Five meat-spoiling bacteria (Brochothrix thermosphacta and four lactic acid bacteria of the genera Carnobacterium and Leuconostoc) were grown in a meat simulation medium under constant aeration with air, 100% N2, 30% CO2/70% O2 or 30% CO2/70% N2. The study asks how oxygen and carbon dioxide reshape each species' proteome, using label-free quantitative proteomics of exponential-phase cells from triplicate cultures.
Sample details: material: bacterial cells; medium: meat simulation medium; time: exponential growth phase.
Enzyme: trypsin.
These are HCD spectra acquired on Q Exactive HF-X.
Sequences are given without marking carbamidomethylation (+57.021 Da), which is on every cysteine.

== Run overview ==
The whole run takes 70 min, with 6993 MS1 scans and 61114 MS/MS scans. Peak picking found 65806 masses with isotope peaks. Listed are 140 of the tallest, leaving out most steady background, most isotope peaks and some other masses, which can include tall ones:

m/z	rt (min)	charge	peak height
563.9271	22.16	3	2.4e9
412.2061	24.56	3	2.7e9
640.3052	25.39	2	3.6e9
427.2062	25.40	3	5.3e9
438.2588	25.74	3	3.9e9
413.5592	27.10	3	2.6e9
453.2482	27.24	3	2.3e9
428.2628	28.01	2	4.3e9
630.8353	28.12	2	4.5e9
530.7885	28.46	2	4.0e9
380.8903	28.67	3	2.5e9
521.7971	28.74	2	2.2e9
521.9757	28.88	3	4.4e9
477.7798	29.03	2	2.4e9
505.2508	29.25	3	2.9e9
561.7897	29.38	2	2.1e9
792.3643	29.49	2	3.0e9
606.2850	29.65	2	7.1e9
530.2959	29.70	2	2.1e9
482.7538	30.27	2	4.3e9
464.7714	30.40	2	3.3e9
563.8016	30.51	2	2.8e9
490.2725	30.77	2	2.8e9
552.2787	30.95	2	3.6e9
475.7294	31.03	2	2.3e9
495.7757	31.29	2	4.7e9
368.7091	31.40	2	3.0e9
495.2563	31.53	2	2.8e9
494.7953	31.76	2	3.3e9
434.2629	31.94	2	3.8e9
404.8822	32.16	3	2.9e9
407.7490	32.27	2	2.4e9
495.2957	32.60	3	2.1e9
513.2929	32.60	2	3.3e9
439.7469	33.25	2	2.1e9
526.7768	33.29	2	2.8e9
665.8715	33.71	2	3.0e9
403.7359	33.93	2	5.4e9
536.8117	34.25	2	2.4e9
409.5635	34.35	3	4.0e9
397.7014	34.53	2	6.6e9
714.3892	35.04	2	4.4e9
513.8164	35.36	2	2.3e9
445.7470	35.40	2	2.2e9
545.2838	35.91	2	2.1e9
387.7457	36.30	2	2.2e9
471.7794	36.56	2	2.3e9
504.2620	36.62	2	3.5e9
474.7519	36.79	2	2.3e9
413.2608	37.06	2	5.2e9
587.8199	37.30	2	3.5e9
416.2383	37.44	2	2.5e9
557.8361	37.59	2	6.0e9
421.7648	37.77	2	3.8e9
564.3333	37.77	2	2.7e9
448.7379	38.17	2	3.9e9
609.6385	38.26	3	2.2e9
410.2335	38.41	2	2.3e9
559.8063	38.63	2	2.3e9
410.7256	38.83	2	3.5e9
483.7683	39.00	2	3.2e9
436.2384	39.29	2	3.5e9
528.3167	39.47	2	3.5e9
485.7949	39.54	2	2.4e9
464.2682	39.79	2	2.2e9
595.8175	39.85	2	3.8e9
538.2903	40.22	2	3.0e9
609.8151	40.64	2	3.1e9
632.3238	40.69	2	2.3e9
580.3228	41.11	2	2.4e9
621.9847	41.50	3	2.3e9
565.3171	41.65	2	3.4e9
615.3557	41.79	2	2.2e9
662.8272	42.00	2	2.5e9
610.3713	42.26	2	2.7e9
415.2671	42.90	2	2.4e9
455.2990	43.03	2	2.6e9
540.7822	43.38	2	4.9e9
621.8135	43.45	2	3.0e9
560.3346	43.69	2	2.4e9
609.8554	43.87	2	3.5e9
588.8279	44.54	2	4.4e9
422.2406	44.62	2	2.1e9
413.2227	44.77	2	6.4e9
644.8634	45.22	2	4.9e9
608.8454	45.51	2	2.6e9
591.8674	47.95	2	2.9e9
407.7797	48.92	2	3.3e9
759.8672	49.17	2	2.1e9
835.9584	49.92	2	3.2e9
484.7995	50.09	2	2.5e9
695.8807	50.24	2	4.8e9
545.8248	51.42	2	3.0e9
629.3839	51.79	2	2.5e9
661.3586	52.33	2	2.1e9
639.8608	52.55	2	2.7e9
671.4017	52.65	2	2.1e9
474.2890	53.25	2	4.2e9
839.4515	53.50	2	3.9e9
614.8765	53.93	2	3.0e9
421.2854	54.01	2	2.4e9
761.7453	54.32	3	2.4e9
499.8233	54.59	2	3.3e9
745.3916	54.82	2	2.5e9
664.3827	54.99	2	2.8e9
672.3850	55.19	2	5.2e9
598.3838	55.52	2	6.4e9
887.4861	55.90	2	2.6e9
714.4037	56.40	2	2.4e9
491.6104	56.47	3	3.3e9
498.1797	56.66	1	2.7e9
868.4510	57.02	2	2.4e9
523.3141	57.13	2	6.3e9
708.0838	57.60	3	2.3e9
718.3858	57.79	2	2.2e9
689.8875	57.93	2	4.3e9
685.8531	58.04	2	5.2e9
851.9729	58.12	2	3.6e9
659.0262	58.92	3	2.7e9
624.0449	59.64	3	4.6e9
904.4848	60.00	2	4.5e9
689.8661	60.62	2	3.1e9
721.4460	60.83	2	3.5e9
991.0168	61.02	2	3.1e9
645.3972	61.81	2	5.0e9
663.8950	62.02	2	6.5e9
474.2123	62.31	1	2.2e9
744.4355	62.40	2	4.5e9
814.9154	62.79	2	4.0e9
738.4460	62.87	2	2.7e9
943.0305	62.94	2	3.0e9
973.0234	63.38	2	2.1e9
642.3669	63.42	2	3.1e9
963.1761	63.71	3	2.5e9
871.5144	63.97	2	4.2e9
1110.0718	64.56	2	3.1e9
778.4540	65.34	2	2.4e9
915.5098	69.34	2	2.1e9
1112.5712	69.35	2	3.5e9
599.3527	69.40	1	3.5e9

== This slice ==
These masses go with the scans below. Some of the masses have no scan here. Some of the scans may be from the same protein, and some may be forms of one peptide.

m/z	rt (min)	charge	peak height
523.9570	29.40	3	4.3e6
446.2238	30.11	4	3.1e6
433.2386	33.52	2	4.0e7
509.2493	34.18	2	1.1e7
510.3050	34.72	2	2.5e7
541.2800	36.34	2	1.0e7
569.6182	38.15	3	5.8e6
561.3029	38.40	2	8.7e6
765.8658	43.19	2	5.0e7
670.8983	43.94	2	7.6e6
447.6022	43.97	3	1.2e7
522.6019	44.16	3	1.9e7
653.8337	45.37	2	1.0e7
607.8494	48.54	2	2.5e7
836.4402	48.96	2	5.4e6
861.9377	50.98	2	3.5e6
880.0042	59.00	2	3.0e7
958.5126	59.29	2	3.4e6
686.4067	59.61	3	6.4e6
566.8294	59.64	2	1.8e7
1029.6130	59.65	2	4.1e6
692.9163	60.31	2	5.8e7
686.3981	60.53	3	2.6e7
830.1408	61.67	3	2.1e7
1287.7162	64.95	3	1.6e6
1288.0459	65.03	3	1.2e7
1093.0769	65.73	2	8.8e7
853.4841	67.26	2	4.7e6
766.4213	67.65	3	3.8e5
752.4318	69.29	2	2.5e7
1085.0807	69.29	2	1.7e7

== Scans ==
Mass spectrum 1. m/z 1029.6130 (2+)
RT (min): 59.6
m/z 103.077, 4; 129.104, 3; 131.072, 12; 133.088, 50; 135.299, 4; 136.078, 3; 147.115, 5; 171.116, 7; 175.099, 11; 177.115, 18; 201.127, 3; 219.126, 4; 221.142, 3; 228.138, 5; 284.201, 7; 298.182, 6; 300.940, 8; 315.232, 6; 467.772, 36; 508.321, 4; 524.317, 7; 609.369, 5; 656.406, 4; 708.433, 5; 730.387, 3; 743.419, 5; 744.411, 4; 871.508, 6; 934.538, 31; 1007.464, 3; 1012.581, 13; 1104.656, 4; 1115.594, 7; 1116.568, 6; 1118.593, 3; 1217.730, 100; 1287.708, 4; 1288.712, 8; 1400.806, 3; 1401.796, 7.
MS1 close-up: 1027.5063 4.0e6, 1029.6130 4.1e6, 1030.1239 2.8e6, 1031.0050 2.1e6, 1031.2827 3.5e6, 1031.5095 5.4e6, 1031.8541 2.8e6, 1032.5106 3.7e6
ID: TTLLNILSTIDKPTNGQVK selected as M+2 (80%)
Fragment matches:
147.12 → y1
743.42 → y7
871.51 → y8
1287.71 → y12
1400.81 → y13
656.41 → b6
129.10 → y1-H2O
298.18 → b3-H2O
1288.71 → y12 13C

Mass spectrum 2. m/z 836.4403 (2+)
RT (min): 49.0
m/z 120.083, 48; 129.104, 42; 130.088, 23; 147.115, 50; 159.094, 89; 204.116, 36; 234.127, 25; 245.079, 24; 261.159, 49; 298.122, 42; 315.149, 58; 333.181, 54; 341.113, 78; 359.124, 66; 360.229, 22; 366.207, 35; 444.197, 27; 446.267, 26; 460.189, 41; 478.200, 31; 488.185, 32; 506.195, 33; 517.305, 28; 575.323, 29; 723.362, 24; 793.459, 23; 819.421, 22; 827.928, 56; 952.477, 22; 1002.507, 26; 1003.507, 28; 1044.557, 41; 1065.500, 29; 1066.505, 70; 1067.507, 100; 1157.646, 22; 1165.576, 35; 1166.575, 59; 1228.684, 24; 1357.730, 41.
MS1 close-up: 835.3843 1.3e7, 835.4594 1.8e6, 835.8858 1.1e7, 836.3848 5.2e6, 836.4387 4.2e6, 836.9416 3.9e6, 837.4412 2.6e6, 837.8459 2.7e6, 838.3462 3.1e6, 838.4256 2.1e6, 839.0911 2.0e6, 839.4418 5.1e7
ID: WQEAINHYLALGEK (99%)
Fragment matches:
147.12 → y1
333.18 → y3
446.27 → y4
517.31 → y5
793.46 → y7
1044.56 → y9
1157.65 → y10
1228.68 → y11
1357.73 → y12
315.15 → b2
444.20 → b3
129.10 → y1-H2O
130.09 → y1-NH3
298.12 → b2-NH3
827.93 → p-NH3^2+
159.09 → imm. W
Another precursor seems to contribute: EDNFVDEVM[Oxidation]SQVNK/2 at m/z 835.38, with b2 245.08, y2 261.16, b3 359.12, y3 360.23, b4 506.20, y5 575.32, y9 1065.50

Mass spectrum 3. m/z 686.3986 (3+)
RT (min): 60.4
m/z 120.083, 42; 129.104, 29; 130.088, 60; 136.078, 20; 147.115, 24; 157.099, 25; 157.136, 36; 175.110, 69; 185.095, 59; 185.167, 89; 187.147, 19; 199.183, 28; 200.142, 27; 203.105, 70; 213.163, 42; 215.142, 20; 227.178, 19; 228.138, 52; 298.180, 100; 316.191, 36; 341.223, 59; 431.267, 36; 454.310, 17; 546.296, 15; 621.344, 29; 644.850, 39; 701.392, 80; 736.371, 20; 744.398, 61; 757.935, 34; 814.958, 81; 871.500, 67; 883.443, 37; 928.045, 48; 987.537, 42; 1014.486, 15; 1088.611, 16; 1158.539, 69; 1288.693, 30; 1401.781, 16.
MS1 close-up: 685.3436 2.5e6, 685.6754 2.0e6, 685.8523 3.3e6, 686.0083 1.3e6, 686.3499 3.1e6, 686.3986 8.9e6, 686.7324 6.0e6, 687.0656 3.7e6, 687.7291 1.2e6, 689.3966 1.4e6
ID: TTLLNILSTIDKPTN[Deamidated]GQVK (99%)
Fragment matches:
147.12 → y1
431.27 → y4
546.30 → y5
744.40 → y7
1288.69 → y12
644.85 → y12^2+
1401.78 → y13
701.39 → y13^2+
757.94 → y14^2+
814.96 → y15^2+
871.50 → y16^2+
928.05 → y17^2+
203.11 → b2
316.19 → b3
129.10 → y1-H2O
130.09 → y1-NH3
185.10 → b2-H2O
298.18 → b3-H2O
175.11 → a2
187.15 → int. TL-CO
199.18 → int. LL-CO
200.14 → int. LN-CO
215.14 → int. TL
227.18 → int. LL
228.14 → int. LN
341.22 → int. LLN
454.31 → int. LLNI

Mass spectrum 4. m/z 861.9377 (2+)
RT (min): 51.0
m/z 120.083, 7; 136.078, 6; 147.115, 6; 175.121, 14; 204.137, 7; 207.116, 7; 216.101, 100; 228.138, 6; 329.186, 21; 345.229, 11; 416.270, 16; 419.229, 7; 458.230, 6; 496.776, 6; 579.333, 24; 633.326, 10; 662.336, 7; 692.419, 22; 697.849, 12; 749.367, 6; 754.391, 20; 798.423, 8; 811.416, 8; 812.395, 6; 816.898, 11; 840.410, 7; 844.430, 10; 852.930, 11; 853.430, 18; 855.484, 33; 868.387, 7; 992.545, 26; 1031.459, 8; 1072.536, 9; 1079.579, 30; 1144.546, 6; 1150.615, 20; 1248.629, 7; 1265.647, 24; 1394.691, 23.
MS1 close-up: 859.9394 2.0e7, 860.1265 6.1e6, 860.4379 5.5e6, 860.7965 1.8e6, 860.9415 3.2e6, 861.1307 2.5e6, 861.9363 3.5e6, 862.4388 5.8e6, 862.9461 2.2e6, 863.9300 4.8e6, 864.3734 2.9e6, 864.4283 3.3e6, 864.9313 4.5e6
ID: TNIEDASHYLYAGLR (99%)
Fragment matches:
175.12 → y1
345.23 → y3
416.27 → y4
579.33 → y5
692.42 → y6
855.48 → y7
992.55 → y8
496.78 → y8^2+
1079.58 → y9
1150.62 → y10
1265.65 → y11
633.33 → y11^2+
1394.69 → y12
697.85 → y12^2+
754.39 → y13^2+
811.42 → y14^2+
216.10 → b2
329.19 → b3
458.23 → b4
868.39 → b8
1031.46 → b9
1144.55 → b10
1248.63 → y11-NH3
852.93 → p-H2O^2+
853.43 → p-NH3^2+
228.14 → int. NI
136.08 → imm. Y

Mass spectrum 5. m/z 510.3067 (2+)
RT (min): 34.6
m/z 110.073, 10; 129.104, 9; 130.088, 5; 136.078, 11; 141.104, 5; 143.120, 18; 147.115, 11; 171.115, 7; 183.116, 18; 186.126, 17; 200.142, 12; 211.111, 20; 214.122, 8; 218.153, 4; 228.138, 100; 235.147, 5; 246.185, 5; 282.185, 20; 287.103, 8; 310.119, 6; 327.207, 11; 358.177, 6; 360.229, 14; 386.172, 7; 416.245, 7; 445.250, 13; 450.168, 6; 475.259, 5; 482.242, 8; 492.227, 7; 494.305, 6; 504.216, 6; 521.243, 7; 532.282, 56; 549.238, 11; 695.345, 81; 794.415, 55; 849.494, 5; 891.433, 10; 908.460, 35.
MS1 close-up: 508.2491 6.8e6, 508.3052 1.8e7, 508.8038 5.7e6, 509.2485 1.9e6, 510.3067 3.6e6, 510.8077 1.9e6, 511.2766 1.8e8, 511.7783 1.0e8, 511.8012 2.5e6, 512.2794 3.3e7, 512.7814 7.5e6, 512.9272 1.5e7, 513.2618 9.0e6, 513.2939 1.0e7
ID: AVQQVYLAK (90%)
Fragment matches:
147.12 → y1
218.15 → y2
494.31 → y4
849.49 → y7
171.12 → b2
129.10 → y1-H2O
130.09 → y1-NH3
200.14 → y2-H2O
143.12 → a2
136.08 → imm. Y
Another precursor seems to contribute: INVYGDNVK/2 at m/z 511.27, with b2 228.14, y2 246.19, b3 327.21, y3 360.23, y4 475.26, y5 532.28, y6 695.35, y7 794.42, y8 908.46

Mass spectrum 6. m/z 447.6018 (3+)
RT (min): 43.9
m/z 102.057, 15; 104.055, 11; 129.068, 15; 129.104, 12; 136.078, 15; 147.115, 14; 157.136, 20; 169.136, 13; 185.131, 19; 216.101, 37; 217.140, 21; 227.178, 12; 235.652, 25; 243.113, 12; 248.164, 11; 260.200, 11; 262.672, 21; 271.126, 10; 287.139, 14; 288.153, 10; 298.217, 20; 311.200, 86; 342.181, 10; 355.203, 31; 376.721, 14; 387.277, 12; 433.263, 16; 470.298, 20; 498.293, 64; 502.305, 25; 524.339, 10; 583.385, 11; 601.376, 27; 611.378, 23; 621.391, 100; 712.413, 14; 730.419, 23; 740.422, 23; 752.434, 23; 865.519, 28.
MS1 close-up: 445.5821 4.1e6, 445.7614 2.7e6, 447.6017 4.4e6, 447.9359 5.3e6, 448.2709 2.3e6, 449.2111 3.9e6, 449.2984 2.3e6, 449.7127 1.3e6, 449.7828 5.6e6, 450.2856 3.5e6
ID: MRPILEVNQLK (99%)
Fragment matches:
147.12 → y1
260.20 → y2
502.31 → y4
601.38 → y5
730.42 → y6
288.15 → b2
498.29 → b4
611.38 → b5
740.42 → b6
129.10 → y1-H2O
712.41 → y6-H2O
271.13 → b2-NH3
470.30 → a4
583.39 → a5
342.18 → int. VNQ
102.06 → imm. E
104.06 → imm. M

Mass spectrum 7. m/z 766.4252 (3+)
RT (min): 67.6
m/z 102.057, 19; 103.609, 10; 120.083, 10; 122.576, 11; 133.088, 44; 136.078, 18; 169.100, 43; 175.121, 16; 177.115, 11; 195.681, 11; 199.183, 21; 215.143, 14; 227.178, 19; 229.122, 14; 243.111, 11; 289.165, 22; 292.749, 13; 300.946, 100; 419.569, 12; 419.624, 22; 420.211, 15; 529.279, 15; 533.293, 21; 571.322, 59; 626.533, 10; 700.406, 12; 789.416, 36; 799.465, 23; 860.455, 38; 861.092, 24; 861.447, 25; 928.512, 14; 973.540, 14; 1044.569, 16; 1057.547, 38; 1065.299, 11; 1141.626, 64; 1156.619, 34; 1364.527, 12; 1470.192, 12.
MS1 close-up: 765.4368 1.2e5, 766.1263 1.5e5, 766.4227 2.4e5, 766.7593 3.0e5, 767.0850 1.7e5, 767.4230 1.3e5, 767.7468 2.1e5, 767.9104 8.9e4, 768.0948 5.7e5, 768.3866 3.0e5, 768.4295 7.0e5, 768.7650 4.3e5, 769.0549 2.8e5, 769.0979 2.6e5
ID: KELTDLVEEVPAIAQQLMNR (99%)
Fragment matches:
175.12 → y1
289.17 → y2
420.21 → y3
533.29 → y4
789.42 → y6
860.46 → y7
973.54 → y8
1044.57 → y9
1141.63 → y10
571.32 → y10^2+
700.41 → b6
799.47 → b7
928.51 → b8
1057.55 → b9
529.28 → b9^2+
1156.62 → b10
177.12 → b3-H2O^2+
169.10 → int. PA
215.14 → int. LT
229.12 → int. DL
102.06 → imm. E

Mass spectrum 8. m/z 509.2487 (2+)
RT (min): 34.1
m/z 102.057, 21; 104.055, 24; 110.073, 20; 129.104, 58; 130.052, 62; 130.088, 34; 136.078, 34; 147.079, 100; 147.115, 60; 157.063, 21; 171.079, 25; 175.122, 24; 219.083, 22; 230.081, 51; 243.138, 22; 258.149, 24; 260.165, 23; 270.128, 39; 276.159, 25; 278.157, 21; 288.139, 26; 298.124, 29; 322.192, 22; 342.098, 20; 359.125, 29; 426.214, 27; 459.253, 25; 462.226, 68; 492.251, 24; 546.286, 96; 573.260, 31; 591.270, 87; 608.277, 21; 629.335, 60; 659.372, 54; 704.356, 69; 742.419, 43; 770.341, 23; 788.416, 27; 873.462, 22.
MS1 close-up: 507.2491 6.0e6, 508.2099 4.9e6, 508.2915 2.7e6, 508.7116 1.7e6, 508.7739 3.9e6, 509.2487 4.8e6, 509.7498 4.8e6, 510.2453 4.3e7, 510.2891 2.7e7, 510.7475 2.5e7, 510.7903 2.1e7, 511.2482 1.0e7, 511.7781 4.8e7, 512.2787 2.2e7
ID: DNELSHFR (99%)
Fragment matches:
175.12 → y1
322.19 → y2
459.25 → y3
546.29 → y4
659.37 → y5
788.42 → y6
230.08 → b2
359.13 → b3
342.10 → b3-NH3
102.06 → imm. E
110.07 → imm. H

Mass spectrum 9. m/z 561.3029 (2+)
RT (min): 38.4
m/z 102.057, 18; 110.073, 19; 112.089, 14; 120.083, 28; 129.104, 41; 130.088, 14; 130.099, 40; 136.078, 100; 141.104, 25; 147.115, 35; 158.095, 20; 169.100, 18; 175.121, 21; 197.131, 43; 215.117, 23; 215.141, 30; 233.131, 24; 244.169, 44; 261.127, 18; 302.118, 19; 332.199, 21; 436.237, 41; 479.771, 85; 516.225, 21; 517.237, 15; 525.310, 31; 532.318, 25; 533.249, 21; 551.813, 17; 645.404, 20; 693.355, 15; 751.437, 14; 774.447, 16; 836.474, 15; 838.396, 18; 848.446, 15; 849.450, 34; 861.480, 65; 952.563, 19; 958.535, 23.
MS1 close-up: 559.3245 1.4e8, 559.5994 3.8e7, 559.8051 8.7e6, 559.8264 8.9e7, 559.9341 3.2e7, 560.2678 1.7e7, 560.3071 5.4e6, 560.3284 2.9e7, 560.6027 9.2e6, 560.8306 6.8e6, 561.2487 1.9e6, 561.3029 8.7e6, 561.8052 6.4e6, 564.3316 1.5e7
ID: YPSEISIGQK (99%)
Fragment matches:
147.12 → y1
332.20 → y3
532.32 → y5
645.40 → y6
774.45 → y7
861.48 → y8
958.54 → y9
479.77 → y9^2+
261.13 → b2
129.10 → y1-H2O
130.09 → y1-NH3
233.13 → a2
102.06 → imm. E
136.08 → imm. Y

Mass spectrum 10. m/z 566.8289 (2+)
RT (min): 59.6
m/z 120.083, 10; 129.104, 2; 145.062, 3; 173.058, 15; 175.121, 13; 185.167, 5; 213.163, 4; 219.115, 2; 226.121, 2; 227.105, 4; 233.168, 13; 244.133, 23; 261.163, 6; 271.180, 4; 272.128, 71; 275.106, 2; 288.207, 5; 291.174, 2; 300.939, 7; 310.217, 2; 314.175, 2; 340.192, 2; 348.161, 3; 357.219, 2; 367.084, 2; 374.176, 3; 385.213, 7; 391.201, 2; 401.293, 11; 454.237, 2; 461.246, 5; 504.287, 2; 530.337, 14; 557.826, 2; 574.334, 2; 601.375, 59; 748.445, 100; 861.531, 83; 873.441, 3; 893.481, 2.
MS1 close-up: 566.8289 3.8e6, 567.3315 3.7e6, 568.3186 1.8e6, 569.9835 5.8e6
ID: DGVLFAEIIR (99%)
Fragment matches:
175.12 → y1
288.21 → y2
401.29 → y3
530.34 → y4
601.38 → y5
748.45 → y6
861.53 → y7
173.06 → b2
272.13 → b3
385.21 → b4
271.18 → y2-NH3
145.06 → a2
244.13 → a3
357.22 → a4
557.83 → p-H2O^2+
185.17 → int. VL-CO
213.16 → int. VL
219.12 → int. FA
233.17 → int. LF-CO
261.16 → int. LF
314.18 → int. AEI
348.16 → int. FAE
461.25 → int. LFAE
120.08 → imm. F

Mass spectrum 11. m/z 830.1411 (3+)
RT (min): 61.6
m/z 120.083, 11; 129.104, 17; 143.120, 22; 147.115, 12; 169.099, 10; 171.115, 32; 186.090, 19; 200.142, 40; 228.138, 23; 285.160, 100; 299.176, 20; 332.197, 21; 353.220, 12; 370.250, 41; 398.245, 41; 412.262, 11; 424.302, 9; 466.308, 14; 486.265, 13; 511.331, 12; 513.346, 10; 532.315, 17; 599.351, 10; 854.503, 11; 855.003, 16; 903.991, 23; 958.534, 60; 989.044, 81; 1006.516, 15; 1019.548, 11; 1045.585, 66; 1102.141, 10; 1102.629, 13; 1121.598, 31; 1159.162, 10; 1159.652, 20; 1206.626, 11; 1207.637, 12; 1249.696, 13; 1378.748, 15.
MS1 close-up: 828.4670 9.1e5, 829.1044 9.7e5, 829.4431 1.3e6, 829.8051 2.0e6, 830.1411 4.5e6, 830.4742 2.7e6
ID: VANILGISDILEKYPSEISIGQK selected as M+1 (99%)
Fragment matches:
147.12 → y1
332.20 → y3
532.32 → y5
958.53 → y9
1121.60 → y10
1249.70 → y11
1378.75 → y12
903.99 → y16^2+
989.04 → y18^2+
1045.59 → y19^2+
1159.16 → y21^2+
171.12 → b2
285.16 → b3
398.25 → b4
511.33 → b5
129.10 → y1-H2O
143.12 → a2
370.25 → a4
186.09 → int. AN
200.14 → int. NI-CO
228.14 → int. NI
299.18 → int. ANI
412.26 → int. ANIL

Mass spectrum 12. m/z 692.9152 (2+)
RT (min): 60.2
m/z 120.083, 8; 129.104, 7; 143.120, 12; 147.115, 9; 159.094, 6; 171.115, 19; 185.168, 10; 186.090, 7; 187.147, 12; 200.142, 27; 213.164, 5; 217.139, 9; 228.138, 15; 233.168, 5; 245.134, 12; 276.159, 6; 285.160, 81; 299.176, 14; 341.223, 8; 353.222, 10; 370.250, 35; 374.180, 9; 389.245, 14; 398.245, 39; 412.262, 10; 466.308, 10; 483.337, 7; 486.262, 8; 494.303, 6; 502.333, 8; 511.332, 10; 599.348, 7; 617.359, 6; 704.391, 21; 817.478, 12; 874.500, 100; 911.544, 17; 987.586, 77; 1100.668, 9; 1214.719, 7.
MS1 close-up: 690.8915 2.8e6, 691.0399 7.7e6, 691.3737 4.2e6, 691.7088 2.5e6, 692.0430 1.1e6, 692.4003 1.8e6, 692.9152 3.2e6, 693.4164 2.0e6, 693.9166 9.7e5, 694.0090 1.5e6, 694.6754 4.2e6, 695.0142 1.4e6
ID: VANILGISDILEK (99%)
Fragment matches:
147.12 → y1
276.16 → y2
389.25 → y3
502.33 → y4
617.36 → y5
704.39 → y6
817.48 → y7
874.50 → y8
987.59 → y9
1100.67 → y10
1214.72 → y11
171.12 → b2
285.16 → b3
398.25 → b4
511.33 → b5
129.10 → y1-H2O
599.35 → y5-H2O
494.30 → b5-NH3
143.12 → a2
370.25 → a4
483.34 → a5
186.09 → int. AN
200.14 → int. NI-CO
228.14 → int. NI
299.18 → int. ANI
341.22 → int. NIL
412.26 → int. ANIL

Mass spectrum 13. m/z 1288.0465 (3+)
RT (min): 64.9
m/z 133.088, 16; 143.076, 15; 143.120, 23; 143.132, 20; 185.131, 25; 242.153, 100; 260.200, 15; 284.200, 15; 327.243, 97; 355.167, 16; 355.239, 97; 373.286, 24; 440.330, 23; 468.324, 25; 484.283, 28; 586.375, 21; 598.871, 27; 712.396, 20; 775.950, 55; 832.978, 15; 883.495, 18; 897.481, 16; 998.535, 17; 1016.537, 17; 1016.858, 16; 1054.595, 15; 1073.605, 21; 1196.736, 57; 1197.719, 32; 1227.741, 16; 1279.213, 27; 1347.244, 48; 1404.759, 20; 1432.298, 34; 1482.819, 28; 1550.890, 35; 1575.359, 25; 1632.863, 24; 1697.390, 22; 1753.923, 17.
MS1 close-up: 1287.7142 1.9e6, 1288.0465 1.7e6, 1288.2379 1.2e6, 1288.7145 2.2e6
ID: IAGILEDGQTGLGLESTVLDITNPEQPMILRPGAITK selected as M+1 (90%)
Fragment matches:
1196.74 → y11
598.87 → y11^2+
1550.89 → y14
775.95 → y14^2+
832.98 → y15^2+
883.50 → y16^2+
1347.24 → y25^2+
1432.30 → y27^2+
1482.82 → y28^2+
1575.36 → y30^2+
1632.86 → y31^2+
1697.39 → y32^2+
1753.92 → y33^2+
185.13 → b2
242.15 → b3
355.24 → b4
468.32 → b5
712.40 → b7
897.48 → b9
998.54 → b10
327.24 → a4
440.33 → a5
284.20 → int. GIL
355.17 → int. PEQ

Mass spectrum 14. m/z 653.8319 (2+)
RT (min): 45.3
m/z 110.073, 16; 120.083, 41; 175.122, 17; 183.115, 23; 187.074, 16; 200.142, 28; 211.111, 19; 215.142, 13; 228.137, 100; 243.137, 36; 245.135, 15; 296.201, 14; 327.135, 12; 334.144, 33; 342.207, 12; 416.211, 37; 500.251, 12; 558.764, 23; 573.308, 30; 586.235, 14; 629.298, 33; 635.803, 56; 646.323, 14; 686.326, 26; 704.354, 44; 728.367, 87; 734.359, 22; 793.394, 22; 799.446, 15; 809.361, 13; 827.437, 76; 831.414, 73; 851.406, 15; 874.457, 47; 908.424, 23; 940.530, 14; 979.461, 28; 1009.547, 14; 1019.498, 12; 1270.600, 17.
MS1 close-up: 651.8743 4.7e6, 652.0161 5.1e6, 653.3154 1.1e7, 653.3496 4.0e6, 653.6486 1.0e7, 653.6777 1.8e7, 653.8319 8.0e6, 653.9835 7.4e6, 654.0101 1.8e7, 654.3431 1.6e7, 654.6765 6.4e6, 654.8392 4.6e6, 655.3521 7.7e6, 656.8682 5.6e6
ID: GEFVGIMGPSGAGK (90%)
Fragment matches:
573.31 → y7
704.35 → y8
874.46 → y10
187.07 → b2
334.14 → b3
734.36 → b7
120.08 → imm. F

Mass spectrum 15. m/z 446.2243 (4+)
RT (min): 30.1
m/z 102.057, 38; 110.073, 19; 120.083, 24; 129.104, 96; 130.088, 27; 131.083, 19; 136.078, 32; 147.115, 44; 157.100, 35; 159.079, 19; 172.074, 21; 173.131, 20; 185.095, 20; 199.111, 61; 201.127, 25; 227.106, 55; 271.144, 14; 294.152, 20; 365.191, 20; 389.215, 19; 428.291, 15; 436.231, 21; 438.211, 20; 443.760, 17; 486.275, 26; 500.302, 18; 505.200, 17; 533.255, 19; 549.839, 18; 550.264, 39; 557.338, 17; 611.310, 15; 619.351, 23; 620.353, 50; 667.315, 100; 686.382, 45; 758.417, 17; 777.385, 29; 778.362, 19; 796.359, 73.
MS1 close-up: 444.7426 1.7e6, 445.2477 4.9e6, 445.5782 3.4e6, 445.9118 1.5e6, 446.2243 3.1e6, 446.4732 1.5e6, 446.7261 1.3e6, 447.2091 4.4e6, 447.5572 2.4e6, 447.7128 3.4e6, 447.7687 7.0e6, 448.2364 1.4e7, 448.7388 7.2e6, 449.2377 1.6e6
ID: no peptide assigned

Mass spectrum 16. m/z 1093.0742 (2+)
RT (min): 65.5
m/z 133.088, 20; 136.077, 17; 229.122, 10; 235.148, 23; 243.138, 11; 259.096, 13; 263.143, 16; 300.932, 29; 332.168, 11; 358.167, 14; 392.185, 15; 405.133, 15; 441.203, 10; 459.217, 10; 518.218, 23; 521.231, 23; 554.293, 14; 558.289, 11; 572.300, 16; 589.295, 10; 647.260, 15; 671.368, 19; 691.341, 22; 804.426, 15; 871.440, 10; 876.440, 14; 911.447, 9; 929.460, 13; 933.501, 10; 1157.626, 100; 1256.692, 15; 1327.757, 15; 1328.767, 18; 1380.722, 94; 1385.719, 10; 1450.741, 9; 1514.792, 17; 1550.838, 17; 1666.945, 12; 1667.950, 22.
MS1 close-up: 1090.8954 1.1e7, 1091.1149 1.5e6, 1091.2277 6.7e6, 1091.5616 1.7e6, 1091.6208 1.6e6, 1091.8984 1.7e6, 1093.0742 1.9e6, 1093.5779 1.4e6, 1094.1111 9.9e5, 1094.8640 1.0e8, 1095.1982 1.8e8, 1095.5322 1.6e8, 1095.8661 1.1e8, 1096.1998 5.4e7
ID: ELTDLVEEVPAIAQQLM[Oxidation]NR (99%)
Fragment matches:
876.44 → y7
1157.63 → y10
1256.69 → y11
1385.72 → y12
1514.79 → y13
243.14 → b2
459.22 → b4
572.30 → b5
671.37 → b6
929.46 → b8
1380.72 → b13
441.20 → b4-H2O
554.29 → b5-H2O
911.45 → b8-H2O
229.12 → int. DL
259.10 → int. EE
358.17 → int. VEE
Another precursor seems to contribute: YVEELGLPEYDAMVLTLTK/2 at m/z 1092.58, with b2 263.14, b3 392.19, b4 521.23, b6 691.34, b7 804.43, y14 1550.84

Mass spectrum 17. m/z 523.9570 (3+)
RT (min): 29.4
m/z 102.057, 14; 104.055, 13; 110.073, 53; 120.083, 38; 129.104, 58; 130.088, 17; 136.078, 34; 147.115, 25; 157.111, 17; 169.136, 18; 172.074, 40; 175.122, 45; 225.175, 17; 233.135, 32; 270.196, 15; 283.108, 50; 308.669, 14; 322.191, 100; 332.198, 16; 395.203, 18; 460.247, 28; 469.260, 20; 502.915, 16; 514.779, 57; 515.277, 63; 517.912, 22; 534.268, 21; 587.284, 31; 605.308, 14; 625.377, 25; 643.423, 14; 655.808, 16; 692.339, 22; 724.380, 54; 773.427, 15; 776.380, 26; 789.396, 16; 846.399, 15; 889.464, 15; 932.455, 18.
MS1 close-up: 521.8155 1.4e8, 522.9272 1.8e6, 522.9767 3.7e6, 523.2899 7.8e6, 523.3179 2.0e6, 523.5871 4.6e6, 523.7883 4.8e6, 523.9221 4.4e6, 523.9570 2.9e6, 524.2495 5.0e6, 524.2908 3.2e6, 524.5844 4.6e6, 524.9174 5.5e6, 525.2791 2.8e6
ID: KANTPLVGPSANTSGR (90%)
Fragment matches:
175.12 → y1
534.27 → y5
605.31 → y6
692.34 → y7
789.40 → y8
395.20 → y8^2+
625.38 → b6
157.11 → y1-H2O

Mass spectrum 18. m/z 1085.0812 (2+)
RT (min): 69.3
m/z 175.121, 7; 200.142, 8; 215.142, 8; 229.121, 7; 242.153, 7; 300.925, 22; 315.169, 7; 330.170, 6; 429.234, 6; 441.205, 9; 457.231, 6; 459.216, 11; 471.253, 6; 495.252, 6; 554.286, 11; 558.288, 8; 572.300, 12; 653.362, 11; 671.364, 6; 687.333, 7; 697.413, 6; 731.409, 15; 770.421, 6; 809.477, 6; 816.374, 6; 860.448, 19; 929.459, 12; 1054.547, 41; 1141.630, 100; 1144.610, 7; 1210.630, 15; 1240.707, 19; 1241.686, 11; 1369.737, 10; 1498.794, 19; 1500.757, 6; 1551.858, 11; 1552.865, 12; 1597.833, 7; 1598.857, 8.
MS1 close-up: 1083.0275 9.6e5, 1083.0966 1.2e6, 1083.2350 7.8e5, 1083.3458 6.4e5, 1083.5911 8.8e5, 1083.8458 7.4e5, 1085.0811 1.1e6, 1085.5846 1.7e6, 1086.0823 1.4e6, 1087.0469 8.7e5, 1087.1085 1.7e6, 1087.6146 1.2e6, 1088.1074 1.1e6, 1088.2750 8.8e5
Compared with scan 16, the neutral mass is about 15.99 Da lighter. The peaks in common include that scan's b4, b5, b6 and b8. Shifted by that mass: that scan's y7 to 860.45, y10 to 1141.63, y11 to 1240.71, y12 to 1369.74, y13 to 1498.79.
ID: ELTDLVEEVPAIAQQLMNR (90%)
Fragment matches:
175.12 → y1
860.45 → y7
1141.63 → y10
1240.71 → y11
1369.74 → y12
1498.79 → y13
1597.83 → y14
459.22 → b4
572.30 → b5
671.36 → b6
929.46 → b8
441.21 → b4-H2O
554.29 → b5-H2O
653.36 → b6-H2O
215.14 → a2
229.12 → int. DL
242.15 → int. QL
330.17 → int. LTD
471.25 → int. LVEE

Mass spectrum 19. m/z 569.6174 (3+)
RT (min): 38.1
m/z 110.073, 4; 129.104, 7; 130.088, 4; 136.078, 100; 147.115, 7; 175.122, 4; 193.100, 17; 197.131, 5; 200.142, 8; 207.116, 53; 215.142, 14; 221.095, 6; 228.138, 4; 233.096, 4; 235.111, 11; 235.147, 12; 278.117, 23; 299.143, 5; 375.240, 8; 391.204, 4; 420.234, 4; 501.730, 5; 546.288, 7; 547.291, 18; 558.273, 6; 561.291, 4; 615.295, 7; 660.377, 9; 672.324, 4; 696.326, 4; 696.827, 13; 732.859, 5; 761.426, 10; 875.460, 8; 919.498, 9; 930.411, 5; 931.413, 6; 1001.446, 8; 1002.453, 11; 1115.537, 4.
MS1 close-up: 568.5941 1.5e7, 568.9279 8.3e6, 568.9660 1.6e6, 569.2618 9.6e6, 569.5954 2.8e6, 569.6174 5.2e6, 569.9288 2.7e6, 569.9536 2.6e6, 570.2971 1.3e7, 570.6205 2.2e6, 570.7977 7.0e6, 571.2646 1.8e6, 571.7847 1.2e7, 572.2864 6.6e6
ID: EITSMKDNELSHFR (60%)
Fragment matches:
175.12 → y1
546.29 → y4
732.86 → y12^2+
215.14 → a2
110.07 → imm. H

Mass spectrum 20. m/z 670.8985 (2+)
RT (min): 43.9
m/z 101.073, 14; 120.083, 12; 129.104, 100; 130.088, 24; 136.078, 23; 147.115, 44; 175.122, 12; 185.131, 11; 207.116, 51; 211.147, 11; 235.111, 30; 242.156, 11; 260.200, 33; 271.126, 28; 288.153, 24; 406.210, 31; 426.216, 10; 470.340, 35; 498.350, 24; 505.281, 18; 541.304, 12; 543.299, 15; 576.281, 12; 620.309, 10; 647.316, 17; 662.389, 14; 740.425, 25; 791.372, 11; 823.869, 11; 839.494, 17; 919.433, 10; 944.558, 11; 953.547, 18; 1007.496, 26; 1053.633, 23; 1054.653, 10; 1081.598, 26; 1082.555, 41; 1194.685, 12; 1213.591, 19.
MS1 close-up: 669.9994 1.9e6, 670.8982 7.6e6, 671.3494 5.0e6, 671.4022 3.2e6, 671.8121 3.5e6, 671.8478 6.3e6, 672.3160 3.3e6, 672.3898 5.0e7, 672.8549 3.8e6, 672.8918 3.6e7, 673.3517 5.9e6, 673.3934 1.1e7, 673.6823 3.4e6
The same neutral mass as scan 6, in a different charge state and at about the same time. The peaks in common include that scan's b2, b6, y1 and y2.
ID: MRPILEVNQLK (99%)
Fragment matches:
147.12 → y1
260.20 → y2
288.15 → b2
740.43 → b6
839.49 → b7
953.55 → b8
1081.60 → b9
541.30 → b9^2+
1194.69 → b10
129.10 → y1-H2O
130.09 → y1-NH3
271.13 → b2-NH3
662.39 → p-NH3^2+
101.07 → imm. Q
Another precursor seems to contribute: SFLQGWKDEEGNDVSSGR/3 at m/z 670.99, with y1 175.12, b2 235.11, y4 406.21, y5 505.28, y6 620.31, y8 791.37

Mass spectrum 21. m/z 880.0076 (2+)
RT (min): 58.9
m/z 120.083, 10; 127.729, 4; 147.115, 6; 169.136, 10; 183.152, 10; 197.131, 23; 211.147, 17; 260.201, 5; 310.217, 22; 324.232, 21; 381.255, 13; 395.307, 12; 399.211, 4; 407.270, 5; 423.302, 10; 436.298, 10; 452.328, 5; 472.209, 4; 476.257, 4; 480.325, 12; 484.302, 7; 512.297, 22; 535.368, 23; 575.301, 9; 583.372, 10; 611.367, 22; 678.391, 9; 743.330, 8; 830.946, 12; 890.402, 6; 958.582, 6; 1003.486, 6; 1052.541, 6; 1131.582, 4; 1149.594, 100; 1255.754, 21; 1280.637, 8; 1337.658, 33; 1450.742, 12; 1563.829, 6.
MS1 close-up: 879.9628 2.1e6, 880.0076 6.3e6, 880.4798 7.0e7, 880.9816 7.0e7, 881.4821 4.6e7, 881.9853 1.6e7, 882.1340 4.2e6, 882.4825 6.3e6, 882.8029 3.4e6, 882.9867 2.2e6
ID: EGVFAPTVTAGLASVAIR (60%)
Fragment matches:
958.58 → y10
1255.75 → y13
120.08 → imm. F

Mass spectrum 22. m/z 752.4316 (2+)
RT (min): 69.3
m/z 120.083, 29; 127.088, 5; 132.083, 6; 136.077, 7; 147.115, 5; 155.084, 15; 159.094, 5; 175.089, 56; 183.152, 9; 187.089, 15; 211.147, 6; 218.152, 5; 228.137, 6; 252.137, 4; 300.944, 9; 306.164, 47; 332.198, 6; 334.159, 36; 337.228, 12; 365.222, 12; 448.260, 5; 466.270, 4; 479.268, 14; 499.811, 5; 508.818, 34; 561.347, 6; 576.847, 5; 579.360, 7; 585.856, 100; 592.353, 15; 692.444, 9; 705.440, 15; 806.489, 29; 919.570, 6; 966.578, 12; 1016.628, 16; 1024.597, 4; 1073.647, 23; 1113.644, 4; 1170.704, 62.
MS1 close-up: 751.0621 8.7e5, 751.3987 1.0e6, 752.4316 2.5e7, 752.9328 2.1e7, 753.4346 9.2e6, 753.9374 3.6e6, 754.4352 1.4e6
ID: FWPGPLTLIFNAK (99%)
Fragment matches:
147.12 → y1
218.15 → y2
332.20 → y3
479.27 → y4
592.35 → y5
705.44 → y6
806.49 → y7
919.57 → y8
1016.63 → y9
508.82 → y9^2+
1073.65 → y10
1170.70 → y11
585.86 → y11^2+
334.16 → b2
499.81 → y9-H2O^2+
576.85 → y11-H2O^2+
306.16 → a2
127.09 → int. PG-CO
155.08 → int. PG
183.15 → int. PL-CO
211.15 → int. PL
252.14 → int. PGP
365.22 → int. PGPL
466.27 → int. PGPLT
579.36 → int. PGPLTL
120.08 → imm. F
159.09 → imm. W

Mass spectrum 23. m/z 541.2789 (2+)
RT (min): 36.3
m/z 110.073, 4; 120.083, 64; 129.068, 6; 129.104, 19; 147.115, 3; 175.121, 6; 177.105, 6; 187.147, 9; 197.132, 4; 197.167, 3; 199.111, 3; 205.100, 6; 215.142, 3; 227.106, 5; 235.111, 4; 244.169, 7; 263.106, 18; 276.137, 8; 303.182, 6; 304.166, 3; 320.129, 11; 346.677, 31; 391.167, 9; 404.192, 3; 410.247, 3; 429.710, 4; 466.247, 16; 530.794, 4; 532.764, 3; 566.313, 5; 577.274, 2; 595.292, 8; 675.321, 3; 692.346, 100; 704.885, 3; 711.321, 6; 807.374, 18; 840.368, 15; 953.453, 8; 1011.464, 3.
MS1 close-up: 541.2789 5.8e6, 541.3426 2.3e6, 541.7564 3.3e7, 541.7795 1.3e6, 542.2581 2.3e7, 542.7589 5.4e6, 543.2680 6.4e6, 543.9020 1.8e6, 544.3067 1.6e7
ID: no confident match

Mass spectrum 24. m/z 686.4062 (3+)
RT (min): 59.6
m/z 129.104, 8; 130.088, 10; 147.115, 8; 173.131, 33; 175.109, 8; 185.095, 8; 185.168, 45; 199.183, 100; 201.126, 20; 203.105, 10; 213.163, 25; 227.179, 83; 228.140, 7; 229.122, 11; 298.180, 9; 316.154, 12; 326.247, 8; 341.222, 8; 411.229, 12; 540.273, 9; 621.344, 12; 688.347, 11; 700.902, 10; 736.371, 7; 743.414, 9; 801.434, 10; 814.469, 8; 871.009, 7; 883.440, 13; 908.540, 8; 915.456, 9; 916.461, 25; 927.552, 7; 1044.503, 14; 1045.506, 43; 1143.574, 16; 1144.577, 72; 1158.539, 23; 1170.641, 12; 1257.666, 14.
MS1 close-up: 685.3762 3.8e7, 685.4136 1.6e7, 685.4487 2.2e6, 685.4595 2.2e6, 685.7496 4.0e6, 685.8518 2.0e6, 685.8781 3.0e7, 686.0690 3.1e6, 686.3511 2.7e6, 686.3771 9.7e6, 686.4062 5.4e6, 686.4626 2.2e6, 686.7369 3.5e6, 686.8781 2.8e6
ID: TTLLNILSTIDKPTNGQVK selected as M+1 (90%)
Fragment matches:
147.12 → y1
743.41 → y7
700.90 → y13^2+
814.47 → y15^2+
871.01 → y16^2+
927.55 → y17^2+
203.11 → b2
129.10 → y1-H2O
130.09 → y1-NH3
185.10 → b2-H2O
298.18 → b3-H2O
175.11 → a2

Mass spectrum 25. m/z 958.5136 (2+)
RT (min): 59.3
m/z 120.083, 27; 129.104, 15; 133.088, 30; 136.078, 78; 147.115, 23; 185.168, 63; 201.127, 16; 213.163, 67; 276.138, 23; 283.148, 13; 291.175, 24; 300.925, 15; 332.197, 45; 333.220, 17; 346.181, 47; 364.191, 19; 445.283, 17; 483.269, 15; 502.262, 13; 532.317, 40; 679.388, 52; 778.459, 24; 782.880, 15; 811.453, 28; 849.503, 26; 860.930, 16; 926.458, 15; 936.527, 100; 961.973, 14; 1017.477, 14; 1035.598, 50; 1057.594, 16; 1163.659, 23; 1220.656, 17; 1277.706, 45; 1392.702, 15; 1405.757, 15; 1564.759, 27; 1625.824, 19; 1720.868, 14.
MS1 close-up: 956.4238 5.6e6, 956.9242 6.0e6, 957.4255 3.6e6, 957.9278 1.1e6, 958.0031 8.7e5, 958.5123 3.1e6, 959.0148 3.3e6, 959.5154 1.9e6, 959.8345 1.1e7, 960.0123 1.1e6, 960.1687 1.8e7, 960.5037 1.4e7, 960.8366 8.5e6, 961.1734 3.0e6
ID: ISYFQNQVSAVFSLGQK (99%)
Fragment matches:
147.12 → y1
332.20 → y3
445.28 → y4
532.32 → y5
679.39 → y6
778.46 → y7
849.50 → y8
936.53 → y9
1035.60 → y10
1163.66 → y11
1277.71 → y12
1405.76 → y13
201.13 → b2
364.19 → b3
129.10 → y1-H2O
346.18 → b3-H2O
276.14 → int. FQ
120.08 → imm. F
136.08 → imm. Y

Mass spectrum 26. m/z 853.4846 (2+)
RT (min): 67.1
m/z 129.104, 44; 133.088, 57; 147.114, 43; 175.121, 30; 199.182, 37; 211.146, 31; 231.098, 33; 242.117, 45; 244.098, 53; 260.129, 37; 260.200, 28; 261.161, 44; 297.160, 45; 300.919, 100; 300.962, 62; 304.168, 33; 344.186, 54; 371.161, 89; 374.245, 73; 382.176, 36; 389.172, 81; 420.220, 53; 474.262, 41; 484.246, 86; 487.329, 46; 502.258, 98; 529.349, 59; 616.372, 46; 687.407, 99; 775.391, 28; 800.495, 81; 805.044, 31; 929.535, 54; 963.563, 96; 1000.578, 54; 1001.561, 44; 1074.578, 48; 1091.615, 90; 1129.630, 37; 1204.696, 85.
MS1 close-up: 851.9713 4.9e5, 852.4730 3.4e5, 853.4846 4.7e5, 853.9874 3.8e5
ID: SATELLQYLAEINLK (99%)
Fragment matches:
147.11 → y1
260.20 → y2
374.25 → y3
487.33 → y4
616.37 → y5
687.41 → y6
800.50 → y7
963.56 → y8
1091.62 → y9
1204.70 → y10
260.13 → b3
389.17 → b4
502.26 → b5
129.10 → y1-H2O
1074.58 → y9-NH3
242.12 → b3-H2O
371.16 → b4-H2O
484.25 → b5-H2O
474.26 → a5
231.10 → int. TE
344.19 → int. TEL

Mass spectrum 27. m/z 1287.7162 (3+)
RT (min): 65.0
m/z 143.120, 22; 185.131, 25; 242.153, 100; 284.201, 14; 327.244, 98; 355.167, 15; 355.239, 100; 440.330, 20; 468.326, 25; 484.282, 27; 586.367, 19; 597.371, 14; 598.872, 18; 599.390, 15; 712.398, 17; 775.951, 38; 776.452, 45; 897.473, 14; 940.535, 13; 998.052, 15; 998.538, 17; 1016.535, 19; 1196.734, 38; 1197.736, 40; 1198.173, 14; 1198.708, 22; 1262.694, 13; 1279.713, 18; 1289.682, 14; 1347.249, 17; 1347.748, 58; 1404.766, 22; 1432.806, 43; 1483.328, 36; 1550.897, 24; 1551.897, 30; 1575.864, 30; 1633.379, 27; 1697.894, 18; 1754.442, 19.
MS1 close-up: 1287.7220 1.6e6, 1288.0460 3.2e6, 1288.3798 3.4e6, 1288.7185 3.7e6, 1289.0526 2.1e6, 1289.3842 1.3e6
ID: IAGILEDGQTGLGLESTVLDITNPEQPMILRPGAITK (90%)
Fragment matches:
586.37 → y6
1196.73 → y11
598.87 → y11^2+
1550.90 → y14
775.95 → y14^2+
1347.25 → y25^2+
185.13 → b2
242.15 → b3
355.24 → b4
468.33 → b5
597.37 → b6
712.40 → b7
897.47 → b9
998.54 → b10
327.24 → a4
440.33 → a5
284.20 → int. GIL
355.17 → int. PEQ
776.45 → y14^2+ 13C
1197.74 → y11 13C
1551.90 → y14 13C

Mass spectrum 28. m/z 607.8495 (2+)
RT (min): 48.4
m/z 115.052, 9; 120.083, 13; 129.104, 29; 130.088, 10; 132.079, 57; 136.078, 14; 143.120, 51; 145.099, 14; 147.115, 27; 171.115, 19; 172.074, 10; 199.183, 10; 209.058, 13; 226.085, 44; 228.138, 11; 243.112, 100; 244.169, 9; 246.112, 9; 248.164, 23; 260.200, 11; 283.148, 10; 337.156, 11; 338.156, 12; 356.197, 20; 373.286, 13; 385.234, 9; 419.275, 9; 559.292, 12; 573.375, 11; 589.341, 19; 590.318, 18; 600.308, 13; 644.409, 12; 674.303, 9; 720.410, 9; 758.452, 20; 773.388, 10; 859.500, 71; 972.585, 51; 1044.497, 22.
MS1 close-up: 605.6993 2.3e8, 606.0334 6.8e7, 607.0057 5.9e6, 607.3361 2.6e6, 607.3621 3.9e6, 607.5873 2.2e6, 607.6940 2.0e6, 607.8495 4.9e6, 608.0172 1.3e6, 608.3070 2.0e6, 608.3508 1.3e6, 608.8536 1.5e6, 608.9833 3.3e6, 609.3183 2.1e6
ID: NQITNAAELLK (99%)
Fragment matches:
147.12 → y1
260.20 → y2
373.29 → y3
573.38 → y5
644.41 → y6
758.45 → y7
859.50 → y8
972.59 → y9
243.11 → b2
356.20 → b3
129.10 → y1-H2O
130.09 → y1-NH3
226.09 → b2-NH3

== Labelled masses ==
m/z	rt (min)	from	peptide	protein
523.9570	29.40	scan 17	KANTPLVGPSANTSGR	Threonylcarbamoyl-AMP synthase (A0A7Z8D0W4)
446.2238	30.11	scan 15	no label	-
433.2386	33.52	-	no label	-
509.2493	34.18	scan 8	DNELSHFR	ABC transporter ATP-binding protein (A0A2R7ZZB0)
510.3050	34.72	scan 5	AVQQVYLAK	Threonylcarbamoyl-AMP synthase (A0A7Z8D0W4)
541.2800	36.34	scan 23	no label	-
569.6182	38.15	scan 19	EITSMKDNELSHFR (uncertain)	ABC transporter ATP-binding protein (A0A2R7ZZB0), if the peptide is right
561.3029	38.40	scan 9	YPSEISIGQK	ABC transporter ATP-binding protein (A0A2R7ZZB0)
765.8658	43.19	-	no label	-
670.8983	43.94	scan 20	MRPILEVNQLK	ABC transporter ATP-binding protein (A0A2R7ZZB0)
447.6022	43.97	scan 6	MRPILEVNQLK	ABC transporter ATP-binding protein (A0A2R7ZZB0)
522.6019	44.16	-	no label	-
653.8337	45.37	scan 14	GEFVGIMGPSGAGK	ABC transporter ATP-binding protein (A0A2R7ZZB0)
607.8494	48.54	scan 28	NQITNAAELLK	Threonylcarbamoyl-AMP synthase (A0A7Z8D0W4)
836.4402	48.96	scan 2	WQEAINHYLALGEK	Threonylcarbamoyl-AMP synthase (A0A7Z8D0W4)
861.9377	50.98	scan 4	TNIEDASHYLYAGLR	Threonylcarbamoyl-AMP synthase (A0A7Z8D0W4)
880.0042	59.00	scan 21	EGVFAPTVTAGLASVAIR (uncertain)	Threonylcarbamoyl-AMP synthase (A0A7Z8D0W4), if the peptide is right
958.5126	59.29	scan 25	ISYFQNQVSAVFSLGQK	Threonylcarbamoyl-AMP synthase (A0A7Z8D0W4)
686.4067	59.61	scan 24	TTLLNILSTIDKPTNGQVK selected as M+1	ABC transporter ATP-binding protein (A0A2R7ZZB0)
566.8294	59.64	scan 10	DGVLFAEIIR	ABC transporter ATP-binding protein (A0A2R7ZZB0)
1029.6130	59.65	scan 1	TTLLNILSTIDKPTNGQVK selected as M+2 (uncertain)	ABC transporter ATP-binding protein (A0A2R7ZZB0), if the peptide is right
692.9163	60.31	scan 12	VANILGISDILEK	ABC transporter ATP-binding protein (A0A2R7ZZB0)
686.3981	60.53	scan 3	TTLLNILSTIDKPTN[Deamidated]GQVK	ABC transporter ATP-binding protein (A0A2R7ZZB0)
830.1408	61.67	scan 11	VANILGISDILEKYPSEISIGQK selected as M+1	ABC transporter ATP-binding protein (A0A2R7ZZB0)
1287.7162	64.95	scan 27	IAGILEDGQTGLGLESTVLDITNPEQPMILRPGAITK	Threonylcarbamoyl-AMP synthase (A0A7Z8D0W4)
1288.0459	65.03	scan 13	IAGILEDGQTGLGLESTVLDITNPEQPMILRPGAITK selected as M+1	Threonylcarbamoyl-AMP synthase (A0A7Z8D0W4)
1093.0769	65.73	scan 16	ELTDLVEEVPAIAQQLM[Oxidation]NR	Threonylcarbamoyl-AMP synthase (A0A7Z8D0W4)
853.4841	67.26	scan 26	SATELLQYLAEINLK	ABC transporter ATP-binding protein (A0A2R7ZZB0)
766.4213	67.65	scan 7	KELTDLVEEVPAIAQQLMNR	Threonylcarbamoyl-AMP synthase (A0A7Z8D0W4)
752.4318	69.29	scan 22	FWPGPLTLIFNAK	Threonylcarbamoyl-AMP synthase (A0A7Z8D0W4)
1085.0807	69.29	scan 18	ELTDLVEEVPAIAQQLMNR	Threonylcarbamoyl-AMP synthase (A0A7Z8D0W4)

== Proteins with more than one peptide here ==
- Scans 2, 4, 5, 7, 13, 16, 17, 18, 22, 25, 27 and 28: 10 peptides of Threonylcarbamoyl-AMP synthase (CKN69_01320, A0A7Z8D0W4). These scans cover residues 9-19, 43-51, 67-99, 130-145, 162-198, 247-260 and 270-301 of its 338 residues. Scan 21 may belong here too.
- Scans 3, 6, 8, 9, 10, 11, 12, 14, 20, 24 and 26: 9 peptides of ABC transporter ATP-binding protein (CKN69_08235, A0A2R7ZZB0). These scans cover residues 1-11, 34-66, 77-84, 128-150, 179-193 and 219-228 of its 255 residues. Scans 1 and 19 may belong here too.